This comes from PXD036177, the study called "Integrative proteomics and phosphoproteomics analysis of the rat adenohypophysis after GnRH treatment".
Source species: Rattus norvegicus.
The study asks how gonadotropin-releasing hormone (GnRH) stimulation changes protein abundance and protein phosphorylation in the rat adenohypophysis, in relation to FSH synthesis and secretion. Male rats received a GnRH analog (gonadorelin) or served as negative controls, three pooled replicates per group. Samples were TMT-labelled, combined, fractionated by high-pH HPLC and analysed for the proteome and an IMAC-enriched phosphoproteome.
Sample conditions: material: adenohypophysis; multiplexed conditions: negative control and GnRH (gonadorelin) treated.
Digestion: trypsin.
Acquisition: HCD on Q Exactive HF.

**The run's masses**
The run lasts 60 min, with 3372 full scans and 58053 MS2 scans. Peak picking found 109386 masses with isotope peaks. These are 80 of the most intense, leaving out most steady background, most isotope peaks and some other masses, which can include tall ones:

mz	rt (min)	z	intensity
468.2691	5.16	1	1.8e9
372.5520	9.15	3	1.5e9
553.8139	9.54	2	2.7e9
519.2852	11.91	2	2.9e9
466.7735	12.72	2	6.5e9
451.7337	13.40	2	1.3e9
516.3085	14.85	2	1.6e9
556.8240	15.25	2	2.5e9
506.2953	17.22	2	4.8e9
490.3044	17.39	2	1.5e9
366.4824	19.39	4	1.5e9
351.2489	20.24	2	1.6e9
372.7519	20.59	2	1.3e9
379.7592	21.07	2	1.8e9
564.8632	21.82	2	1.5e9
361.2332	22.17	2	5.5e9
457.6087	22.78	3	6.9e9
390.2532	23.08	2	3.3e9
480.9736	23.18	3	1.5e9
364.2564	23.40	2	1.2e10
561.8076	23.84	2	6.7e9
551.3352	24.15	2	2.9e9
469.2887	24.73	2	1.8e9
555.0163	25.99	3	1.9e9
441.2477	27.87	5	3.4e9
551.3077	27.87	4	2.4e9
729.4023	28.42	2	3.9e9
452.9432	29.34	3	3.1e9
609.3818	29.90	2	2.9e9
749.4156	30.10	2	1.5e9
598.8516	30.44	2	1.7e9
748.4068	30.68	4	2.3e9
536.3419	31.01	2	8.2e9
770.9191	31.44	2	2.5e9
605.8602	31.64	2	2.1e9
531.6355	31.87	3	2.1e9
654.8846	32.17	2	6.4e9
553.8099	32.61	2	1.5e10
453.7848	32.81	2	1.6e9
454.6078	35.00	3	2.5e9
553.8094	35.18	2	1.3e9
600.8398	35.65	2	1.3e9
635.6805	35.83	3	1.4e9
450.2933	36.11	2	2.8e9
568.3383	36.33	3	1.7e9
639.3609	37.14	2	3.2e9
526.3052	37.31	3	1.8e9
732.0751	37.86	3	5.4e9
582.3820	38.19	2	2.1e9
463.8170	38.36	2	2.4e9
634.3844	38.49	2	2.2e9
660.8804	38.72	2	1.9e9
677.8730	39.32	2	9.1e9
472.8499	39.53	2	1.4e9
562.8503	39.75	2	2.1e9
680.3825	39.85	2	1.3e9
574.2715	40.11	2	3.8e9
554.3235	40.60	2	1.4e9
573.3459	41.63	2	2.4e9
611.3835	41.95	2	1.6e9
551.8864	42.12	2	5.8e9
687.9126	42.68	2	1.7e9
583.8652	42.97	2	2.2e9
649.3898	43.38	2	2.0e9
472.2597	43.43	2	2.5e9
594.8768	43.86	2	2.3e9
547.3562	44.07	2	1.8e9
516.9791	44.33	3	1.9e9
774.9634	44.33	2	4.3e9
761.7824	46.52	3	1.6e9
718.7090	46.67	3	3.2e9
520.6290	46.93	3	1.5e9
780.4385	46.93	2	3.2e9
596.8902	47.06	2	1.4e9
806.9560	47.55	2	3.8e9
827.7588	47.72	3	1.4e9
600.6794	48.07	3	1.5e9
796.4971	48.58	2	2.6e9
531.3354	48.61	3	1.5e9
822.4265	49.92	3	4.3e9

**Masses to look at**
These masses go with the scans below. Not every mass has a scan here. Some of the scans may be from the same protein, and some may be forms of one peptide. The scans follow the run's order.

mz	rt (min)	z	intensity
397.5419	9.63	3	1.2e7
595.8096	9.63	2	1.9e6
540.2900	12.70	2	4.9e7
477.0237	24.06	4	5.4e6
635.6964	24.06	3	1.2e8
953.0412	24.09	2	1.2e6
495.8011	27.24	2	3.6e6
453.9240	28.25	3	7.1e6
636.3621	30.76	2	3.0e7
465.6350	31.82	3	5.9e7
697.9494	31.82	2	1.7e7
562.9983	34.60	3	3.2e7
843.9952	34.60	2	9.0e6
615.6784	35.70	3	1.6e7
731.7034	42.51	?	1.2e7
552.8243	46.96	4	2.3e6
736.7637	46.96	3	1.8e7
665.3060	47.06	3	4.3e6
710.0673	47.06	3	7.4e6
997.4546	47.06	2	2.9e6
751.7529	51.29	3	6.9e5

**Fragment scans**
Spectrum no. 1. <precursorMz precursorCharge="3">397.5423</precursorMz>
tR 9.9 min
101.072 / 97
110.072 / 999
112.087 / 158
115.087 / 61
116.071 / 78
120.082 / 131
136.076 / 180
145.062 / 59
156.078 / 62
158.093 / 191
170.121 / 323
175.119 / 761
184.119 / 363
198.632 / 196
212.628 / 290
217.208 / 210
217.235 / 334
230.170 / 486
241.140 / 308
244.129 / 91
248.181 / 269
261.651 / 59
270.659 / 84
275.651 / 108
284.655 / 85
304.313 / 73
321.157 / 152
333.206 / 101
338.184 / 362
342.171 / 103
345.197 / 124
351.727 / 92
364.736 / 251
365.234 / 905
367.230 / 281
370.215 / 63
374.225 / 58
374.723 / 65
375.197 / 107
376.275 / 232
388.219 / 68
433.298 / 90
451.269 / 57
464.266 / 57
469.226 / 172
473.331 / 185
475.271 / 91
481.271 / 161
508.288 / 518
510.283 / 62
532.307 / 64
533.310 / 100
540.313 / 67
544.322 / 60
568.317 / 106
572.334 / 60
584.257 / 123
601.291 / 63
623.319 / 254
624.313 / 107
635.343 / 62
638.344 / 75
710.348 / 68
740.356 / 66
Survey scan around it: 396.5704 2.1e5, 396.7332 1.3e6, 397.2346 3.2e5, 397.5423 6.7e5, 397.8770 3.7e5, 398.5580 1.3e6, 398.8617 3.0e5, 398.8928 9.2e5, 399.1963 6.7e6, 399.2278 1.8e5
Peak annotations:
m/z 110.072: immonium H
m/z 112.087: immonium R-NH3
m/z 136.076: immonium Y
m/z 145.062: internal GS
m/z 158.093: y1-NH3
m/z 175.119: y1
m/z 184.119: b1^2+
m/z 212.628: b2^2+
m/z 230.170: cleaved tag
m/z 241.140: b3^2+
m/z 275.651: b4-H2O^2+
m/z 284.655: b4^2+
m/z 321.157: y2-NH3
m/z 338.184: y2
m/z 342.171: b5^2+
m/z 367.230: b1
m/z 451.269: y3
m/z 481.271: b3
m/z 508.288: y4
m/z 623.319: y5
m/z 710.348: y6
m/z 740.356: b6
First choice: [+229.1629]-HGGSN[+0.9840]GIYR
Certainty: secure
Other contenders: nothing close
Source protein: Steryl-sulfatase (Sts, P15589)

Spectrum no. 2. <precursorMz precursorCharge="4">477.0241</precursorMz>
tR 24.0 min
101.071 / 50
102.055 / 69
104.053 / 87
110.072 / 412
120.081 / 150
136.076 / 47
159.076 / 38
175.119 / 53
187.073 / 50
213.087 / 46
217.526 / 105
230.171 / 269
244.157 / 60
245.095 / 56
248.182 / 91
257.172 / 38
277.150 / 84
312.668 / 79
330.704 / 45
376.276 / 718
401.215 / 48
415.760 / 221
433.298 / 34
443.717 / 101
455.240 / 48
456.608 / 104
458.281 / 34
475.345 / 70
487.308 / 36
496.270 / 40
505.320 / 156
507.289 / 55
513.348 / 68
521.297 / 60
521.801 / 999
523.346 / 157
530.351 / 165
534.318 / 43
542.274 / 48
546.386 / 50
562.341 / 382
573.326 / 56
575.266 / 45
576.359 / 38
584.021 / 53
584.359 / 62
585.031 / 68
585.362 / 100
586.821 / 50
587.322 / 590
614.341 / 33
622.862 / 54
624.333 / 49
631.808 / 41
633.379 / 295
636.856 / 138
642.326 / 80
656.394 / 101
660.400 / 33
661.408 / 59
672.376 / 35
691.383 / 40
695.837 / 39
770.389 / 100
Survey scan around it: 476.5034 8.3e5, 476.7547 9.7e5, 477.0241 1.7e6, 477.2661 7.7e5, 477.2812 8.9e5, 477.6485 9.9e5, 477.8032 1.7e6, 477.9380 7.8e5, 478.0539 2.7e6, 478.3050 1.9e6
Peak annotations:
m/z 102.055: immonium E
m/z 104.053: immonium M
m/z 159.076: internal GE-CO
m/z 187.073: internal GE
m/z 213.087: internal PD
m/z 230.171: cleaved tag
m/z 244.157: y2-H2O^2+
m/z 376.276: y1
m/z 415.760: b3^2+
m/z 487.308: y2-H2O
m/z 505.320: y2
m/z 521.801: b5^2+
m/z 562.341: y3
m/z 587.322: b6^2+
m/z 633.379: y4
m/z 636.856: b7^2+
m/z 672.376: b8^2+
First choice: [+229.1629]-EK[+229.1629]NPDMVAGEK[+229.1629]
Certainty: secure
Other contenders: nothing close
Source protein: Eukaryotic translation initiation factor 2 subunit 2 (Eif2s2, A6KI11)

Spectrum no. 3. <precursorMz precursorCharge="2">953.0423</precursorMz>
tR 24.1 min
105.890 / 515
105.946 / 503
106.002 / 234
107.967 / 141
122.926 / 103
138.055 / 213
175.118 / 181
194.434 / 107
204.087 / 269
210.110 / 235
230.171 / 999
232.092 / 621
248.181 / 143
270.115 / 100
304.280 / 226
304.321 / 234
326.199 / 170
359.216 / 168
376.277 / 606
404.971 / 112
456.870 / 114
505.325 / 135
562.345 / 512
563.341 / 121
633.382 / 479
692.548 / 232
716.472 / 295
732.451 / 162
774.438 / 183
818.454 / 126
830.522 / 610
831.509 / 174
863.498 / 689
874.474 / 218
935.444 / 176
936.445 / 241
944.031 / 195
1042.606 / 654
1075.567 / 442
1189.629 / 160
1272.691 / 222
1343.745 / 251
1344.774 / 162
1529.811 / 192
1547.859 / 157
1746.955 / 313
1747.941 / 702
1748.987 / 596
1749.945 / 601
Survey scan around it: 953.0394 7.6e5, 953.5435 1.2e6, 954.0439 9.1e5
Same neutral mass as scan 2, at another charge and at about the same time. Shared peaks include scan 2's y1, y2, y3 and y4.
Peak annotations:
m/z 230.171: cleaved tag
m/z 359.216: b1
m/z 376.277: y1
m/z 505.325: y2
m/z 562.345: y3
m/z 633.382: y4
m/z 716.472: b2
m/z 732.451: y5
m/z 830.522: b3
m/z 863.498: y6
m/z 944.031: precursor-H2O^2+
m/z 1042.606: b5
m/z 1075.567: y8
m/z 1189.629: y9
m/z 1272.691: b7
m/z 1343.745: b8
m/z 1529.811: b10
First choice: [+229.1629]-EK[+229.1629]NPDMVAGEK[+229.1629]
Certainty: secure
Other contenders: nothing close
Source protein: Eukaryotic translation initiation factor 2 subunit 2 (Eif2s2, A6KI11)

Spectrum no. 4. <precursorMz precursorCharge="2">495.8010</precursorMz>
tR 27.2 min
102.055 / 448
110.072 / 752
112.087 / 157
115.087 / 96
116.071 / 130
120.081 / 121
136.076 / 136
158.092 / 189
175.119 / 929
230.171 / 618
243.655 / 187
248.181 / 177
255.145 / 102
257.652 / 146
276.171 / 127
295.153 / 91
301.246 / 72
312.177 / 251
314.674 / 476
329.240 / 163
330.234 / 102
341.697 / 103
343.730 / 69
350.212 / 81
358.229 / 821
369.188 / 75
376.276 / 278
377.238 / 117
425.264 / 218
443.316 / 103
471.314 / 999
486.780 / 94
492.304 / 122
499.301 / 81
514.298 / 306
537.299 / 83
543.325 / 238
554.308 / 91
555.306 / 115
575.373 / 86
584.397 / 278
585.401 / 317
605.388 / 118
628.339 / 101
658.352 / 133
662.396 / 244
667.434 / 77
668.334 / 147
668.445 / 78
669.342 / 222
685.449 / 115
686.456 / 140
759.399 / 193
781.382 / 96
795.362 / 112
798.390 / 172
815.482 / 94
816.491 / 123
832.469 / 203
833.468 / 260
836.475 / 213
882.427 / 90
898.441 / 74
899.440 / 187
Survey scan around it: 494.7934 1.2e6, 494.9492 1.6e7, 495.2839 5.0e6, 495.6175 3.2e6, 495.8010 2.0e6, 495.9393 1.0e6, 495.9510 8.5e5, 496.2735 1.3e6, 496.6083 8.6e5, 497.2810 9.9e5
Peak annotations:
m/z 112.087: immonium R-NH3
m/z 136.076: immonium Y
m/z 158.092: y1-NH3
m/z 175.119: y1
m/z 230.171: cleaved tag
m/z 301.246: a1
m/z 329.240: b1
m/z 369.188: y4-NH3
m/z 492.304: b2
m/z 499.301: y5
m/z 605.388: b3
m/z 816.491: b6
First choice: [+229.1629]-VYLGPGR
Certainty: probable
Other contenders: nothing close
Source protein: Plexin-B1 (Plxnb1, D3ZDX5)

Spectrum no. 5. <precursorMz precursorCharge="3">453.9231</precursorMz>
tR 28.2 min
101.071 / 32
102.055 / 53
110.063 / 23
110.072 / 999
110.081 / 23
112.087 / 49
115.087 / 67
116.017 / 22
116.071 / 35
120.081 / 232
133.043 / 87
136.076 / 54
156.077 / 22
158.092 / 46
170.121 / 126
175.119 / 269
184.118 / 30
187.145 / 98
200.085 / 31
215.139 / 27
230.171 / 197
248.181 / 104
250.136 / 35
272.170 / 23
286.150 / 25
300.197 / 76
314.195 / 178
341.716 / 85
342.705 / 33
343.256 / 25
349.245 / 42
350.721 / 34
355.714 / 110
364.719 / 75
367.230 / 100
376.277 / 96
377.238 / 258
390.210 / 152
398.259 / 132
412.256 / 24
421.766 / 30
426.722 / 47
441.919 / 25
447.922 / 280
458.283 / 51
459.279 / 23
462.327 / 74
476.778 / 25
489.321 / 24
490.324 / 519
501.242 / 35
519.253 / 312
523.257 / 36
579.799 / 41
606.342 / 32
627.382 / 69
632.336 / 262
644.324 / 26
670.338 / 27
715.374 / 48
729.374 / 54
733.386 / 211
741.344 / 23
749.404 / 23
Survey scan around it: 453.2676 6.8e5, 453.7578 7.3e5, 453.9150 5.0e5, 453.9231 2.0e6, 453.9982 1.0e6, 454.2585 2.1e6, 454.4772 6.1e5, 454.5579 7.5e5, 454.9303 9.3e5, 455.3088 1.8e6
Peak annotations:
m/z 101.071: immonium Q
m/z 102.055: immonium E
m/z 110.072: immonium H
m/z 112.087: immonium R-NH3
m/z 120.081: immonium F
m/z 158.092: y1-NH3
m/z 175.119: y1
m/z 187.145: internal TL-CO
m/z 215.139: internal TL
m/z 230.171: cleaved tag
m/z 286.150: y2-NH3
m/z 314.195: b3^2+
m/z 349.245: a1
m/z 355.714: b4-H2O^2+
m/z 364.719: b4^2+
m/z 377.238: b1
m/z 390.210: y3
m/z 412.256: b5-H2O^2+
m/z 426.722: y7-H2O^2+
m/z 447.922: precursor-H2O^3+
m/z 462.327: a2
m/z 476.778: b6-H2O^2+
m/z 490.324: b2
m/z 501.242: y4-H2O
m/z 519.253: y4
m/z 627.382: b3
m/z 632.336: y5
m/z 715.374: y6-H2O
m/z 733.386: y6
First choice: [+229.1629]-FIHTLESQR
Certainty: secure
Other contenders: nothing close
Source protein: Plexin-B1 (Plxnb1, D3ZDX5)

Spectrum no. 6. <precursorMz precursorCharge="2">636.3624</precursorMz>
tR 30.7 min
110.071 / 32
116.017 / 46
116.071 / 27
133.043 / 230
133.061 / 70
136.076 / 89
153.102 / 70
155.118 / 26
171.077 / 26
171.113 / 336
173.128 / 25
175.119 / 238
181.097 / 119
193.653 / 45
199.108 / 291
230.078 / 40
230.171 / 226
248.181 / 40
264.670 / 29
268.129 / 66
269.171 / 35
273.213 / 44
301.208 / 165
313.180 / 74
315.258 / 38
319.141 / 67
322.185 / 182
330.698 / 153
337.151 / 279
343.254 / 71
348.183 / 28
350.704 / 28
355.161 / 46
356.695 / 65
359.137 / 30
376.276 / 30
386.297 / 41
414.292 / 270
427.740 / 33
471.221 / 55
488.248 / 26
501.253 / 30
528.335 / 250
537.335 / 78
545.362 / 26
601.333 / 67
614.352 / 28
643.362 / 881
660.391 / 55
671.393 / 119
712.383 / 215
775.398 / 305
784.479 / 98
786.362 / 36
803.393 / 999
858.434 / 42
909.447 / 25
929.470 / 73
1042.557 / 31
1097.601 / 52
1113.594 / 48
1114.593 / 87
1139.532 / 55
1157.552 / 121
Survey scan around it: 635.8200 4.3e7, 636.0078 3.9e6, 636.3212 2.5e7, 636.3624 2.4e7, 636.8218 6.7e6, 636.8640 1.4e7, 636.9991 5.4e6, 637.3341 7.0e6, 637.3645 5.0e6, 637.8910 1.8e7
Peak annotations:
m/z 175.119: y1
m/z 230.171: cleaved tag
m/z 315.258: a1
m/z 343.254: b1
m/z 386.297: a2
m/z 414.292: b2
m/z 471.221: y4-NH3
m/z 488.248: y4
m/z 601.333: y5
m/z 671.393: b5
m/z 784.479: b6
m/z 858.434: y8
m/z 929.470: y9
m/z 1097.601: b9
First choice: [+229.1629]-LAGAELPTDR
Certainty: secure
Other contenders: nothing close
Source protein: Steryl-sulfatase (Sts, P15589)

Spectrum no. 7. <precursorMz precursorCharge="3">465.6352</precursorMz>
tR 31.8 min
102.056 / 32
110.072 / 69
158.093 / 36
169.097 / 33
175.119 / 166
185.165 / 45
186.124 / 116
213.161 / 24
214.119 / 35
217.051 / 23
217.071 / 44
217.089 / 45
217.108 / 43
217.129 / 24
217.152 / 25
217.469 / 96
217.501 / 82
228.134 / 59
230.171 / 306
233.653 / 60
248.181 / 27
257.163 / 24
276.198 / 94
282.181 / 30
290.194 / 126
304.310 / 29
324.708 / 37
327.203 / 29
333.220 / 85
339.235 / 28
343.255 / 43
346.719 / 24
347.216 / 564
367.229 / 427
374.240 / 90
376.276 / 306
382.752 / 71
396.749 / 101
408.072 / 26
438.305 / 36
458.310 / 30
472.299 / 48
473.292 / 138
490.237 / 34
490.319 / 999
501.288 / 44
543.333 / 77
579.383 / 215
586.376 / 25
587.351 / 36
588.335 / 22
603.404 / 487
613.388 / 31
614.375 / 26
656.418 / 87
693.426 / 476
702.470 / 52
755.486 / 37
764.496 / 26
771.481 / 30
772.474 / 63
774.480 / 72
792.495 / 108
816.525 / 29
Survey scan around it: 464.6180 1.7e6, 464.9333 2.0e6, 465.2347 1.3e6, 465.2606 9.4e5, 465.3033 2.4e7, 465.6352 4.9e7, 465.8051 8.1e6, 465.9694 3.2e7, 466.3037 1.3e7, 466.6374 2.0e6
Peak annotations:
m/z 110.072: immonium H
m/z 185.165: internal VL-CO
m/z 186.124: internal NV-CO
m/z 213.161: internal VL
m/z 214.119: internal NV
m/z 228.134: internal LN
m/z 230.171: cleaved tag
m/z 233.653: b2^2+
m/z 290.194: b3^2+
m/z 327.203: internal VLN
m/z 339.235: a1
m/z 347.216: b4^2+
m/z 367.229: b1
m/z 376.276: y1
m/z 396.749: b5^2+
m/z 438.305: a2
m/z 473.292: y2-NH3
m/z 490.319: y2
m/z 579.383: b3
m/z 586.376: y3-NH3
m/z 603.404: y3
m/z 693.426: b4
m/z 702.470: y4
m/z 764.496: a5
m/z 774.480: b5-H2O
m/z 792.495: b5
First choice: [+229.1629]-HVLNVLNK[+229.1629]
Certainty: secure
Other contenders: nothing close
Source protein: Glutathione synthetase (Gss, P46413)

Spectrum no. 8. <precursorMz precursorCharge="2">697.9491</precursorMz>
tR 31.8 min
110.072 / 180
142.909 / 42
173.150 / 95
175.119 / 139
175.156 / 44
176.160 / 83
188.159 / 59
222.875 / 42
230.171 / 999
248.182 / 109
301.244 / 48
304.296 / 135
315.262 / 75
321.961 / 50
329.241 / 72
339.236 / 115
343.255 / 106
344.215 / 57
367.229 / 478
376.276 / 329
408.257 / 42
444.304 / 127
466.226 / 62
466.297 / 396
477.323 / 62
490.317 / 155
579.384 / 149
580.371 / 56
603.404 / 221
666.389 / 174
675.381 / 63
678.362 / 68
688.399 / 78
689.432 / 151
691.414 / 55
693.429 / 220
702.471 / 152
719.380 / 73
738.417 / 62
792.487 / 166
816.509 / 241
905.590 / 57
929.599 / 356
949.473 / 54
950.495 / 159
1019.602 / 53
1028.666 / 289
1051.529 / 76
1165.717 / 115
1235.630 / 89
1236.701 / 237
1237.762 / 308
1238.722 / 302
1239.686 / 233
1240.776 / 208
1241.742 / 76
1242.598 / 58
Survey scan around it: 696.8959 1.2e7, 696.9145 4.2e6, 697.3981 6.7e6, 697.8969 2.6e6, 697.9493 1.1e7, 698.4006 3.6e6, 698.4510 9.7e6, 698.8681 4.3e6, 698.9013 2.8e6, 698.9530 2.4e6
The same neutral mass as scan 7, in a different charge state and at about the same time. The peaks in common include that scan's b1, b3, b4, b5, y1, y2, y3 and y4.
Peak annotations:
m/z 110.072: immonium H
m/z 230.171: cleaved tag
m/z 339.236: a1
m/z 367.229: b1
m/z 376.276: y1
m/z 466.297: b2
m/z 490.317: y2
m/z 579.384: b3
m/z 603.404: y3
m/z 689.432: precursor-NH3^2+
m/z 693.429: b4
m/z 702.471: y4
m/z 792.487: b5
m/z 816.509: y5
m/z 905.590: b6
m/z 929.599: y6
m/z 1028.666: y7
First choice: [+229.1629]-HVLNVLNK[+229.1629]
Certainty: secure
Other contenders: nothing close
Source protein: Glutathione synthetase (Gss, P46413)

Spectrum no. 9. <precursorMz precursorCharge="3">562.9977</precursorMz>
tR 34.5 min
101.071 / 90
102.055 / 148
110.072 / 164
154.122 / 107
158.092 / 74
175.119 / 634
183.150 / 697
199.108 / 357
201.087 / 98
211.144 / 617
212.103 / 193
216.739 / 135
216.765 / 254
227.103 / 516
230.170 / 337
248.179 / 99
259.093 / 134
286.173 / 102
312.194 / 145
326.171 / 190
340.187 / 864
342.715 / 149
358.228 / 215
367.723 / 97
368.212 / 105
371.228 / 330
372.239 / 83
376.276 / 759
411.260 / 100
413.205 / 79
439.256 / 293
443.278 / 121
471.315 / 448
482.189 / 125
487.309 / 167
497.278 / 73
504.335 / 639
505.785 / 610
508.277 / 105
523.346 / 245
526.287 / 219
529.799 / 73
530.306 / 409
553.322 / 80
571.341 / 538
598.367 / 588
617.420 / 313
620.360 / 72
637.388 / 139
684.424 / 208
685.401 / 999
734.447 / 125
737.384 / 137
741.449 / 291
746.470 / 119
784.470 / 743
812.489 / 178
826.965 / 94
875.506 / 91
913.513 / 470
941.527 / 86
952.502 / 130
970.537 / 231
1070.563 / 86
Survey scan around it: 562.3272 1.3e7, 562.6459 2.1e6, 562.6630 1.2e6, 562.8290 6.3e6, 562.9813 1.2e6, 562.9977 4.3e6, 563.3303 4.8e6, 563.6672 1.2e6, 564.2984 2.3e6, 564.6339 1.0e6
Peak annotations:
m/z 101.071: immonium Q
m/z 102.055: immonium E
m/z 230.170: cleaved tag
m/z 376.276: y1
m/z 439.256: y10^3+
m/z 443.278: b3
m/z 487.309: y2-NH3
m/z 504.335: y2
m/z 571.341: b4
m/z 617.420: y3
m/z 684.424: b5
m/z 741.449: b6
m/z 746.470: y4
m/z 812.489: b7
m/z 875.506: y5
m/z 941.527: b8
m/z 1070.563: b9
First choice: [+229.1629]-AAAQLGAEELQK[+229.1629]
Certainty: secure
Other contenders: nothing close
Source protein: Golgin subfamily A member 2 (Golga2, Q62839)

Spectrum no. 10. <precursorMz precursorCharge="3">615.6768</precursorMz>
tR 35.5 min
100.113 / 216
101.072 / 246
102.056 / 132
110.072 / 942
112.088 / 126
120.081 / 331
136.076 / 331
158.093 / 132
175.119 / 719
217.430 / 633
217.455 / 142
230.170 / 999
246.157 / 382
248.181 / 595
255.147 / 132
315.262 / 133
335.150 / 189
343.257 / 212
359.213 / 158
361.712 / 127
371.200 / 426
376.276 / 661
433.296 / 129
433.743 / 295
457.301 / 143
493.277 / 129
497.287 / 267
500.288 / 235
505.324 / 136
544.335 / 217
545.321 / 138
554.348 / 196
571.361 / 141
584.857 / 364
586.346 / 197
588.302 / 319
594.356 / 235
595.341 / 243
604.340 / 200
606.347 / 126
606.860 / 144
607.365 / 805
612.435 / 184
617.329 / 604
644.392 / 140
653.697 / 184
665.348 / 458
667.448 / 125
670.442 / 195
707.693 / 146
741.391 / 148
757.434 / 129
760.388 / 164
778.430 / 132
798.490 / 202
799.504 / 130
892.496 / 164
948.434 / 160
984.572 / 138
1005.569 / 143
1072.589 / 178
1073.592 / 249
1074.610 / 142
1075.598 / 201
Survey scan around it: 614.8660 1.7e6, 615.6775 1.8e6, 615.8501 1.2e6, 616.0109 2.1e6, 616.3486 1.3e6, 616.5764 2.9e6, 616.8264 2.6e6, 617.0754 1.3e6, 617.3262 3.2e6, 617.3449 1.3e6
Peak annotations:
m/z 102.056: immonium E
m/z 110.072: immonium H
m/z 230.170: cleaved tag
m/z 371.200: b4^2+
m/z 376.276: y1
m/z 505.324: y2
m/z 604.340: b3
m/z 665.348: y3
m/z 741.391: b4
m/z 778.430: y4
m/z 1005.569: y6
First choice: [+229.1629]-M[+15.9949]LNHVLNIC[+57.0215]EK[+229.1629]
Certainty: secure
Other contenders: nothing close
Source protein: N-alpha-acetyltransferase 50 (Naa50, A0A8I5ZQ10)

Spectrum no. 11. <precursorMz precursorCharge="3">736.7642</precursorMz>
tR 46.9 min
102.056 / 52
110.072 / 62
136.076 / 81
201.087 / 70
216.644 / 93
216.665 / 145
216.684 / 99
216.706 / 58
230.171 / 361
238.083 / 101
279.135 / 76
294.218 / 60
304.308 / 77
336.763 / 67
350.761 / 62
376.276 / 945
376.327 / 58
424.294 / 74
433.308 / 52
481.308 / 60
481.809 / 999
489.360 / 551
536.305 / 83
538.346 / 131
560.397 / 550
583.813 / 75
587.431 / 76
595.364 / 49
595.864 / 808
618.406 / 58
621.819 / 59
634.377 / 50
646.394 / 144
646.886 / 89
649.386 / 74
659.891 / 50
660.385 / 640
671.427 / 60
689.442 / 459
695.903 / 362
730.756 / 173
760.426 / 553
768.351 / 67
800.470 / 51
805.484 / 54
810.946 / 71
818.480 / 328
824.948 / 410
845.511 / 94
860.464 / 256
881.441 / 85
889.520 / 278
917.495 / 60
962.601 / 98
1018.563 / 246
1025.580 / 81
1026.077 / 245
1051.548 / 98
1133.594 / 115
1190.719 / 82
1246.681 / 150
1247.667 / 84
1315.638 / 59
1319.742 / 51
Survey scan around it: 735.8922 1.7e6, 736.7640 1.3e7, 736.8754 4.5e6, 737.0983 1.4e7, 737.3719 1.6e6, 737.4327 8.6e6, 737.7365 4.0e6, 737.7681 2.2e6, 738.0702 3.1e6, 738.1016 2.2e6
Peak annotations:
m/z 102.056: immonium E
m/z 201.087: internal EA
m/z 230.171: cleaved tag
m/z 294.218: b1^2+
m/z 350.761: b2^2+
m/z 376.276: y1
m/z 424.294: b3^2+
m/z 481.809: b4^2+
m/z 489.360: y2
m/z 538.346: b5^2+
m/z 560.397: y3
m/z 587.431: b1
m/z 595.864: b6^2+
m/z 660.385: b7^2+
m/z 671.427: y4-H2O
m/z 689.442: y4
m/z 695.903: b8^2+
m/z 730.756: precursor-H2O^3+
m/z 760.426: b9^2+
m/z 800.470: y5-H2O
m/z 818.480: y5
m/z 824.948: b10^2+
m/z 860.464: b11^2+
m/z 889.520: y6
m/z 962.601: b4
m/z 1018.563: y7
m/z 1133.594: y8
m/z 1190.719: b6
m/z 1246.681: y9
First choice: [+229.1629]-K[+229.1629]IFDIDEAEEAIK[+229.1629]
Certainty: secure
Other contenders: nothing close
Source protein: Eukaryotic translation initiation factor 2 subunit 2 (Eif2s2, A6KI11)

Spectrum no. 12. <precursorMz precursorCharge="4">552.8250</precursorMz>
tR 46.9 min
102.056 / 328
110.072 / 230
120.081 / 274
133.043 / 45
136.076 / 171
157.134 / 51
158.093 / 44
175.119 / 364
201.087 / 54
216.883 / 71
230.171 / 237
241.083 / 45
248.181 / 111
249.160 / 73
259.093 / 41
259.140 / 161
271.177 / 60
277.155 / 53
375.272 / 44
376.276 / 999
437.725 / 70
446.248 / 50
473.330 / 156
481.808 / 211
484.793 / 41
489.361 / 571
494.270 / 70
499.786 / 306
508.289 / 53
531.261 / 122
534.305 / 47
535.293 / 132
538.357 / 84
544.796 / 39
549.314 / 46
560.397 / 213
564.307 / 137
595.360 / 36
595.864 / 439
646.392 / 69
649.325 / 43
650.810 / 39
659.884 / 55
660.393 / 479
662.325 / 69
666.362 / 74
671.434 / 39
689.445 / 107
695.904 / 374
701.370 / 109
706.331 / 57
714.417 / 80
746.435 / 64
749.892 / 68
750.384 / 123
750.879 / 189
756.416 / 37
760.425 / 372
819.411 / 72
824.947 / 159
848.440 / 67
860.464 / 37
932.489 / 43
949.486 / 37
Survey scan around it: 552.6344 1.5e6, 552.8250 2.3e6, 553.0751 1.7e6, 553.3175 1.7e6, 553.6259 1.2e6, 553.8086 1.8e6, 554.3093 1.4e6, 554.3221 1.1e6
The same neutral mass as scan 11, at another charge and at about the same time. Shared peaks include scan 11's b8^2+, b9^2+, b10^2+, b11^2+, y1, y2, y3 and y4.
Peak annotations:
m/z 102.056: immonium E
m/z 120.081: immonium F
m/z 201.087: internal EA
m/z 230.171: cleaved tag
m/z 241.083: internal EE-H2O
m/z 259.093: internal EE
m/z 376.276: y1
m/z 481.808: b4^2+
m/z 489.361: y2
m/z 560.397: y3
m/z 595.864: b6^2+
m/z 671.434: y4-H2O
m/z 689.445: y4
m/z 695.904: b8^2+
m/z 760.425: b9^2+
m/z 824.947: b10^2+
m/z 860.464: b11^2+
First choice: [+229.1629]-K[+229.1629]IFDIDEAEEAIK[+229.1629]
Certainty: secure
Other contenders: nothing close
Source protein: Eukaryotic translation initiation factor 2 subunit 2 (Eif2s2, A6KI11)

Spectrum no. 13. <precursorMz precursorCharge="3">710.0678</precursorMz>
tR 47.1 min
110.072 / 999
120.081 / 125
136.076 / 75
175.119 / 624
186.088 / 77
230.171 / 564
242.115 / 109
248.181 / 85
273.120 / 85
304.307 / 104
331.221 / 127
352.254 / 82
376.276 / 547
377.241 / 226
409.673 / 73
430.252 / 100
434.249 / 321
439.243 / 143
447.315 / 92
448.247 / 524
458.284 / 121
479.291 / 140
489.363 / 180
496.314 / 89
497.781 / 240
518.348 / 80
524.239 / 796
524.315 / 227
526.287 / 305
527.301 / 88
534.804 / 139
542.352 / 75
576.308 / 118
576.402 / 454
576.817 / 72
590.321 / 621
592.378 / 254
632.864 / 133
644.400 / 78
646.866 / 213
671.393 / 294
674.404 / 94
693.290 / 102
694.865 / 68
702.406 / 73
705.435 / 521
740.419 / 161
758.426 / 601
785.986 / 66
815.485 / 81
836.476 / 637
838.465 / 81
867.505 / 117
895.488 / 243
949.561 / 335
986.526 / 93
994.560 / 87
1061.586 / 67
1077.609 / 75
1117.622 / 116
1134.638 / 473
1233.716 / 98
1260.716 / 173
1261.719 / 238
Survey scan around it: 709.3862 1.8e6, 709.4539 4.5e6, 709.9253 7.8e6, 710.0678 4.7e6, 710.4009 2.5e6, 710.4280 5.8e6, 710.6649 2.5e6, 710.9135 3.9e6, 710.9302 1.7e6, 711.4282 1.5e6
Peak annotations:
m/z 110.072: immonium H
m/z 186.088: internal GQ
m/z 230.171: cleaved tag
m/z 376.276: y1
m/z 439.243: b6-H2O^2+
m/z 448.247: b6^2+
m/z 489.363: y2
m/z 497.781: b7^2+
m/z 526.287: b8^2+
m/z 542.352: b3
m/z 590.321: b9^2+
m/z 646.866: b10^2+
m/z 671.393: b4
m/z 705.435: y4
m/z 740.419: b5-H2O
m/z 758.426: b5
m/z 836.476: y5
m/z 895.488: b6
m/z 949.561: y6
m/z 994.560: b7
m/z 1077.609: y7
m/z 1117.622: y8-NH3
m/z 1134.638: y8
m/z 1233.716: y9
First choice: [+229.1629]-AQLESHVGQLMESLK[+229.1629]
Certainty: secure
Other contenders: nothing close
Source protein: Golgin subfamily A member 2 (Golga2, Q62839)

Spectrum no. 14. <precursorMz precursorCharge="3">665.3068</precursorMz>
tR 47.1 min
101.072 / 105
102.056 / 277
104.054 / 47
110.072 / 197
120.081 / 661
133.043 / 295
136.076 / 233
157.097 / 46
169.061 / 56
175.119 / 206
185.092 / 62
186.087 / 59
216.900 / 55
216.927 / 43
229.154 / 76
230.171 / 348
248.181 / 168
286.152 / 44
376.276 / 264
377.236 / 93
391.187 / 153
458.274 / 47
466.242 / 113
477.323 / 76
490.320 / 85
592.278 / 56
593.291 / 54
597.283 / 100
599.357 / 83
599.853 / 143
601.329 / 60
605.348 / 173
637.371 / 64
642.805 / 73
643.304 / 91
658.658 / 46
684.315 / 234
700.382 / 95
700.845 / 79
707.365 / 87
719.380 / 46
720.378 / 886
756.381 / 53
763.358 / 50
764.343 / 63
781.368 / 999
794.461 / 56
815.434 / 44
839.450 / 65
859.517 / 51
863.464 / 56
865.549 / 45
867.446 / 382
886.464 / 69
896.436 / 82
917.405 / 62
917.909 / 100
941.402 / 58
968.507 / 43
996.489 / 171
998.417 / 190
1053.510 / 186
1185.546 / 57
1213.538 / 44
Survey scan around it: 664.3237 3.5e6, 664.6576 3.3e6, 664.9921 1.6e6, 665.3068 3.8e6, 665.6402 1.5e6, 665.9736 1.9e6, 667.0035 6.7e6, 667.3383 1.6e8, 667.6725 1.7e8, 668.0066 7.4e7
Peak annotations:
m/z 101.072: immonium Q
m/z 102.056: immonium E
m/z 104.054: immonium M
m/z 120.081: immonium F
m/z 133.043: immonium C(cam)
m/z 136.076: immonium Y
m/z 157.097: internal PS-CO
m/z 175.119: y1
m/z 185.092: internal PS
m/z 230.171: cleaved tag
m/z 286.152: y2-NH3
m/z 377.236: b1
m/z 391.187: y6^2+
m/z 466.242: y3
m/z 490.320: b2
m/z 597.283: y4
m/z 605.348: b3
m/z 684.315: y5
m/z 720.378: b4
m/z 763.358: y6-H2O
m/z 764.343: y6-NH3
m/z 781.368: y6
m/z 839.450: a5
m/z 867.446: b5
m/z 941.402: y7
m/z 996.489: b6
m/z 998.417: y8
m/z 1053.510: b7
m/z 1185.546: a8
m/z 1213.538: b8
First choice: [+229.1629]-FLDDFEGC[+57.0215]PSMYQR
Certainty: secure
Other contenders: nothing close
Source protein: Gamma-glutamylaminecyclotransferase (Ggact, Q4KM86)

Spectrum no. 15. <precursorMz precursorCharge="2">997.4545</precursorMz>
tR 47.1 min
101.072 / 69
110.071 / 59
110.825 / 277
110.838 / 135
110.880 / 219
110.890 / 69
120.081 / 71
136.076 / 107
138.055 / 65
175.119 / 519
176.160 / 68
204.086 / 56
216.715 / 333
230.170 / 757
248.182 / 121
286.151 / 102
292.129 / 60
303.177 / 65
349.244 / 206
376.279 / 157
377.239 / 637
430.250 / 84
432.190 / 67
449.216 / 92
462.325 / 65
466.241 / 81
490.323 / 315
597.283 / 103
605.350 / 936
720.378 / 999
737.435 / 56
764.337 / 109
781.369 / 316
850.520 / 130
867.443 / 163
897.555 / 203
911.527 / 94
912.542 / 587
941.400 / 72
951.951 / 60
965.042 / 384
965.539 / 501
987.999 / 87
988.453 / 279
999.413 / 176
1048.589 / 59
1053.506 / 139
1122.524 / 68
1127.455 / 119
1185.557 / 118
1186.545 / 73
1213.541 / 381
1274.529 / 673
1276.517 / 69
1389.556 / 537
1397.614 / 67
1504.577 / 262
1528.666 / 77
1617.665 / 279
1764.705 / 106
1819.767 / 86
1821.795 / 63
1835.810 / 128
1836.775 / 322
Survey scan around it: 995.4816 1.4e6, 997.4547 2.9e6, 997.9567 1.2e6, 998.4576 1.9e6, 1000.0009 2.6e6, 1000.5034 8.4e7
Same neutral mass as scan 14, in a different charge state and at about the same time. Shared peaks include that scan's b5, b7, b8, y1, y3, y4, y6 and y7.
Peak annotations:
m/z 101.072: immonium Q
m/z 120.081: immonium F
m/z 136.076: immonium Y
m/z 175.119: y1
m/z 230.170: cleaved tag
m/z 286.151: y2-NH3
m/z 292.129: internal YQ
m/z 303.177: y2
m/z 349.244: a1
m/z 377.239: b1
m/z 449.216: y3-NH3
m/z 462.325: a2
m/z 466.241: y3
m/z 490.323: b2
m/z 597.283: y4
m/z 605.350: b3
m/z 720.378: b4
m/z 764.337: y6-NH3
m/z 781.369: y6
m/z 867.443: b5
m/z 941.400: y7
m/z 988.453: precursor-H2O^2+
m/z 1053.506: b7
m/z 1127.455: y9
m/z 1213.541: b8
m/z 1274.529: y10
m/z 1389.556: y11
m/z 1397.614: b10
m/z 1504.577: y12
m/z 1528.666: b11
m/z 1617.665: y13
First choice: [+229.1629]-FLDDFEGC[+57.0215]PSMYQR
Certainty: secure
Other contenders: nothing close
Source protein: Gamma-glutamylaminecyclotransferase (Ggact, Q4KM86)

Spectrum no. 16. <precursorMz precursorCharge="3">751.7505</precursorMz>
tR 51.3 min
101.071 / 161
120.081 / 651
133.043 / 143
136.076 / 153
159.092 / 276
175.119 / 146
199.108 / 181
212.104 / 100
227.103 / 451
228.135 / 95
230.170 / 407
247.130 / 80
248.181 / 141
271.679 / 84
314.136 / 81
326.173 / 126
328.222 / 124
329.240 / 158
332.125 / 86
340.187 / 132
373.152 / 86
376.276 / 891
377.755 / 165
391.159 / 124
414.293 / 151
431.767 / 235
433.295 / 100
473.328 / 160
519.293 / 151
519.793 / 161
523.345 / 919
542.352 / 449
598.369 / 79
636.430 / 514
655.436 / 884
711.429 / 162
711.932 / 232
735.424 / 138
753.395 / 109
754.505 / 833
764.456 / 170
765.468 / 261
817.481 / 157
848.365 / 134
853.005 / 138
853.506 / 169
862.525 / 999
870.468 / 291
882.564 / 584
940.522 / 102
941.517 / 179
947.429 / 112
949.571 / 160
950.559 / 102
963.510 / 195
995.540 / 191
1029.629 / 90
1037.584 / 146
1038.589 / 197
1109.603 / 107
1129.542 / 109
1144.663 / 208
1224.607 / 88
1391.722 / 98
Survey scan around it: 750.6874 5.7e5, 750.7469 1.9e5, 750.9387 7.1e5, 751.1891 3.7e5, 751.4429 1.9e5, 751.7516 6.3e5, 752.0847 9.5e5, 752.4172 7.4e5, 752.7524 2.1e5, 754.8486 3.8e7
Peak annotations:
m/z 101.071: immonium Q
m/z 120.081: immonium F
m/z 133.043: immonium C(cam)
m/z 199.108: internal PE-CO
m/z 227.103: internal PE
m/z 228.135: internal VQ
m/z 230.170: cleaved tag
m/z 314.136: internal SPE
m/z 340.187: internal PEL
m/z 376.276: y1
m/z 391.159: internal QFD
m/z 414.293: b2
m/z 431.767: y5^2+
m/z 523.345: y2
m/z 542.352: b3
m/z 636.430: y3
m/z 655.436: b4
m/z 754.505: b5
m/z 765.468: y4
m/z 862.525: y5
m/z 882.564: b6
m/z 1029.629: b7
m/z 1144.663: b8
m/z 1224.607: y8
m/z 1391.722: b10
First choice: [+229.1629]-ALQLVQFDC[+57.0215]SPELFK[+229.1629]
Certainty: secure
Other contenders: nothing close
Source protein: E3 SUMO-protein ligase PIAS4 (Pias4, A0A8I6A8J3)

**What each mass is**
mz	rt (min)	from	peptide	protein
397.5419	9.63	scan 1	[+229.1629]-HGGSN[+0.9840]GIYR	Sts
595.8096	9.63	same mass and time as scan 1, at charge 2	[+229.1629]-HGGSN[+0.9840]GIYR	Sts
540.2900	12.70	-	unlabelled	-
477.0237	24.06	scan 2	[+229.1629]-EK[+229.1629]NPDMVAGEK[+229.1629]	Eif2s2
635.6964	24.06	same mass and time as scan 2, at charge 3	[+229.1629]-EK[+229.1629]NPDMVAGEK[+229.1629]	Eif2s2
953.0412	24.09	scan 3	[+229.1629]-EK[+229.1629]NPDMVAGEK[+229.1629]	Eif2s2
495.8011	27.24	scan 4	[+229.1629]-VYLGPGR	Plxnb1
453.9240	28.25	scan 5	[+229.1629]-FIHTLESQR	Plxnb1
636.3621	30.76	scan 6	[+229.1629]-LAGAELPTDR	Sts
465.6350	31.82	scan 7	[+229.1629]-HVLNVLNK[+229.1629]	Gss
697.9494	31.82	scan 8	[+229.1629]-HVLNVLNK[+229.1629]	Gss
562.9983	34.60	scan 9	[+229.1629]-AAAQLGAEELQK[+229.1629]	Golga2
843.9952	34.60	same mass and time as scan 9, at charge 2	[+229.1629]-AAAQLGAEELQK[+229.1629]	Golga2
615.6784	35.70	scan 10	[+229.1629]-M[+15.9949]LNHVLNIC[+57.0215]EK[+229.1629]	Naa50
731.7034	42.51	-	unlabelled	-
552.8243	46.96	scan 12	[+229.1629]-K[+229.1629]IFDIDEAEEAIK[+229.1629]	Eif2s2
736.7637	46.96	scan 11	[+229.1629]-K[+229.1629]IFDIDEAEEAIK[+229.1629]	Eif2s2
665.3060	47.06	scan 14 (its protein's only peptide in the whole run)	[+229.1629]-FLDDFEGC[+57.0215]PSMYQR	Ggact (rests on one peptide)
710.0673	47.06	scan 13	[+229.1629]-AQLESHVGQLMESLK[+229.1629]	Golga2
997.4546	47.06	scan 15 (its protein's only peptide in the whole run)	[+229.1629]-FLDDFEGC[+57.0215]PSMYQR	Ggact (rests on one peptide)
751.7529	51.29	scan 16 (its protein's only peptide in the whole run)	[+229.1629]-ALQLVQFDC[+57.0215]SPELFK[+229.1629]	Pias4 (rests on one peptide)

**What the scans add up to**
- Scans 1 and 6: 2 peptides of Steryl-sulfatase (Sts, P15589). These scans cover residues 356-364 and 409-418 of its 577 residues.
- Scans 2, 3, 11 and 12: 2 peptides of Eukaryotic translation initiation factor 2 subunit 2 (Eif2s2, A6KI11). These scans cover residues 87-99 and 189-199 of its 333 residues.
- Scans 4 and 5: 2 peptides of Plexin-B1 (Plxnb1, D3ZDX5). These scans cover residues 431-437 and 1605-1613 of its 2121 residues.
- Scans 9 and 13: 2 peptides of Golgin subfamily A member 2 (Golga2, Q62839). These scans cover residues 329-340 and 373-387 of its 998 residues.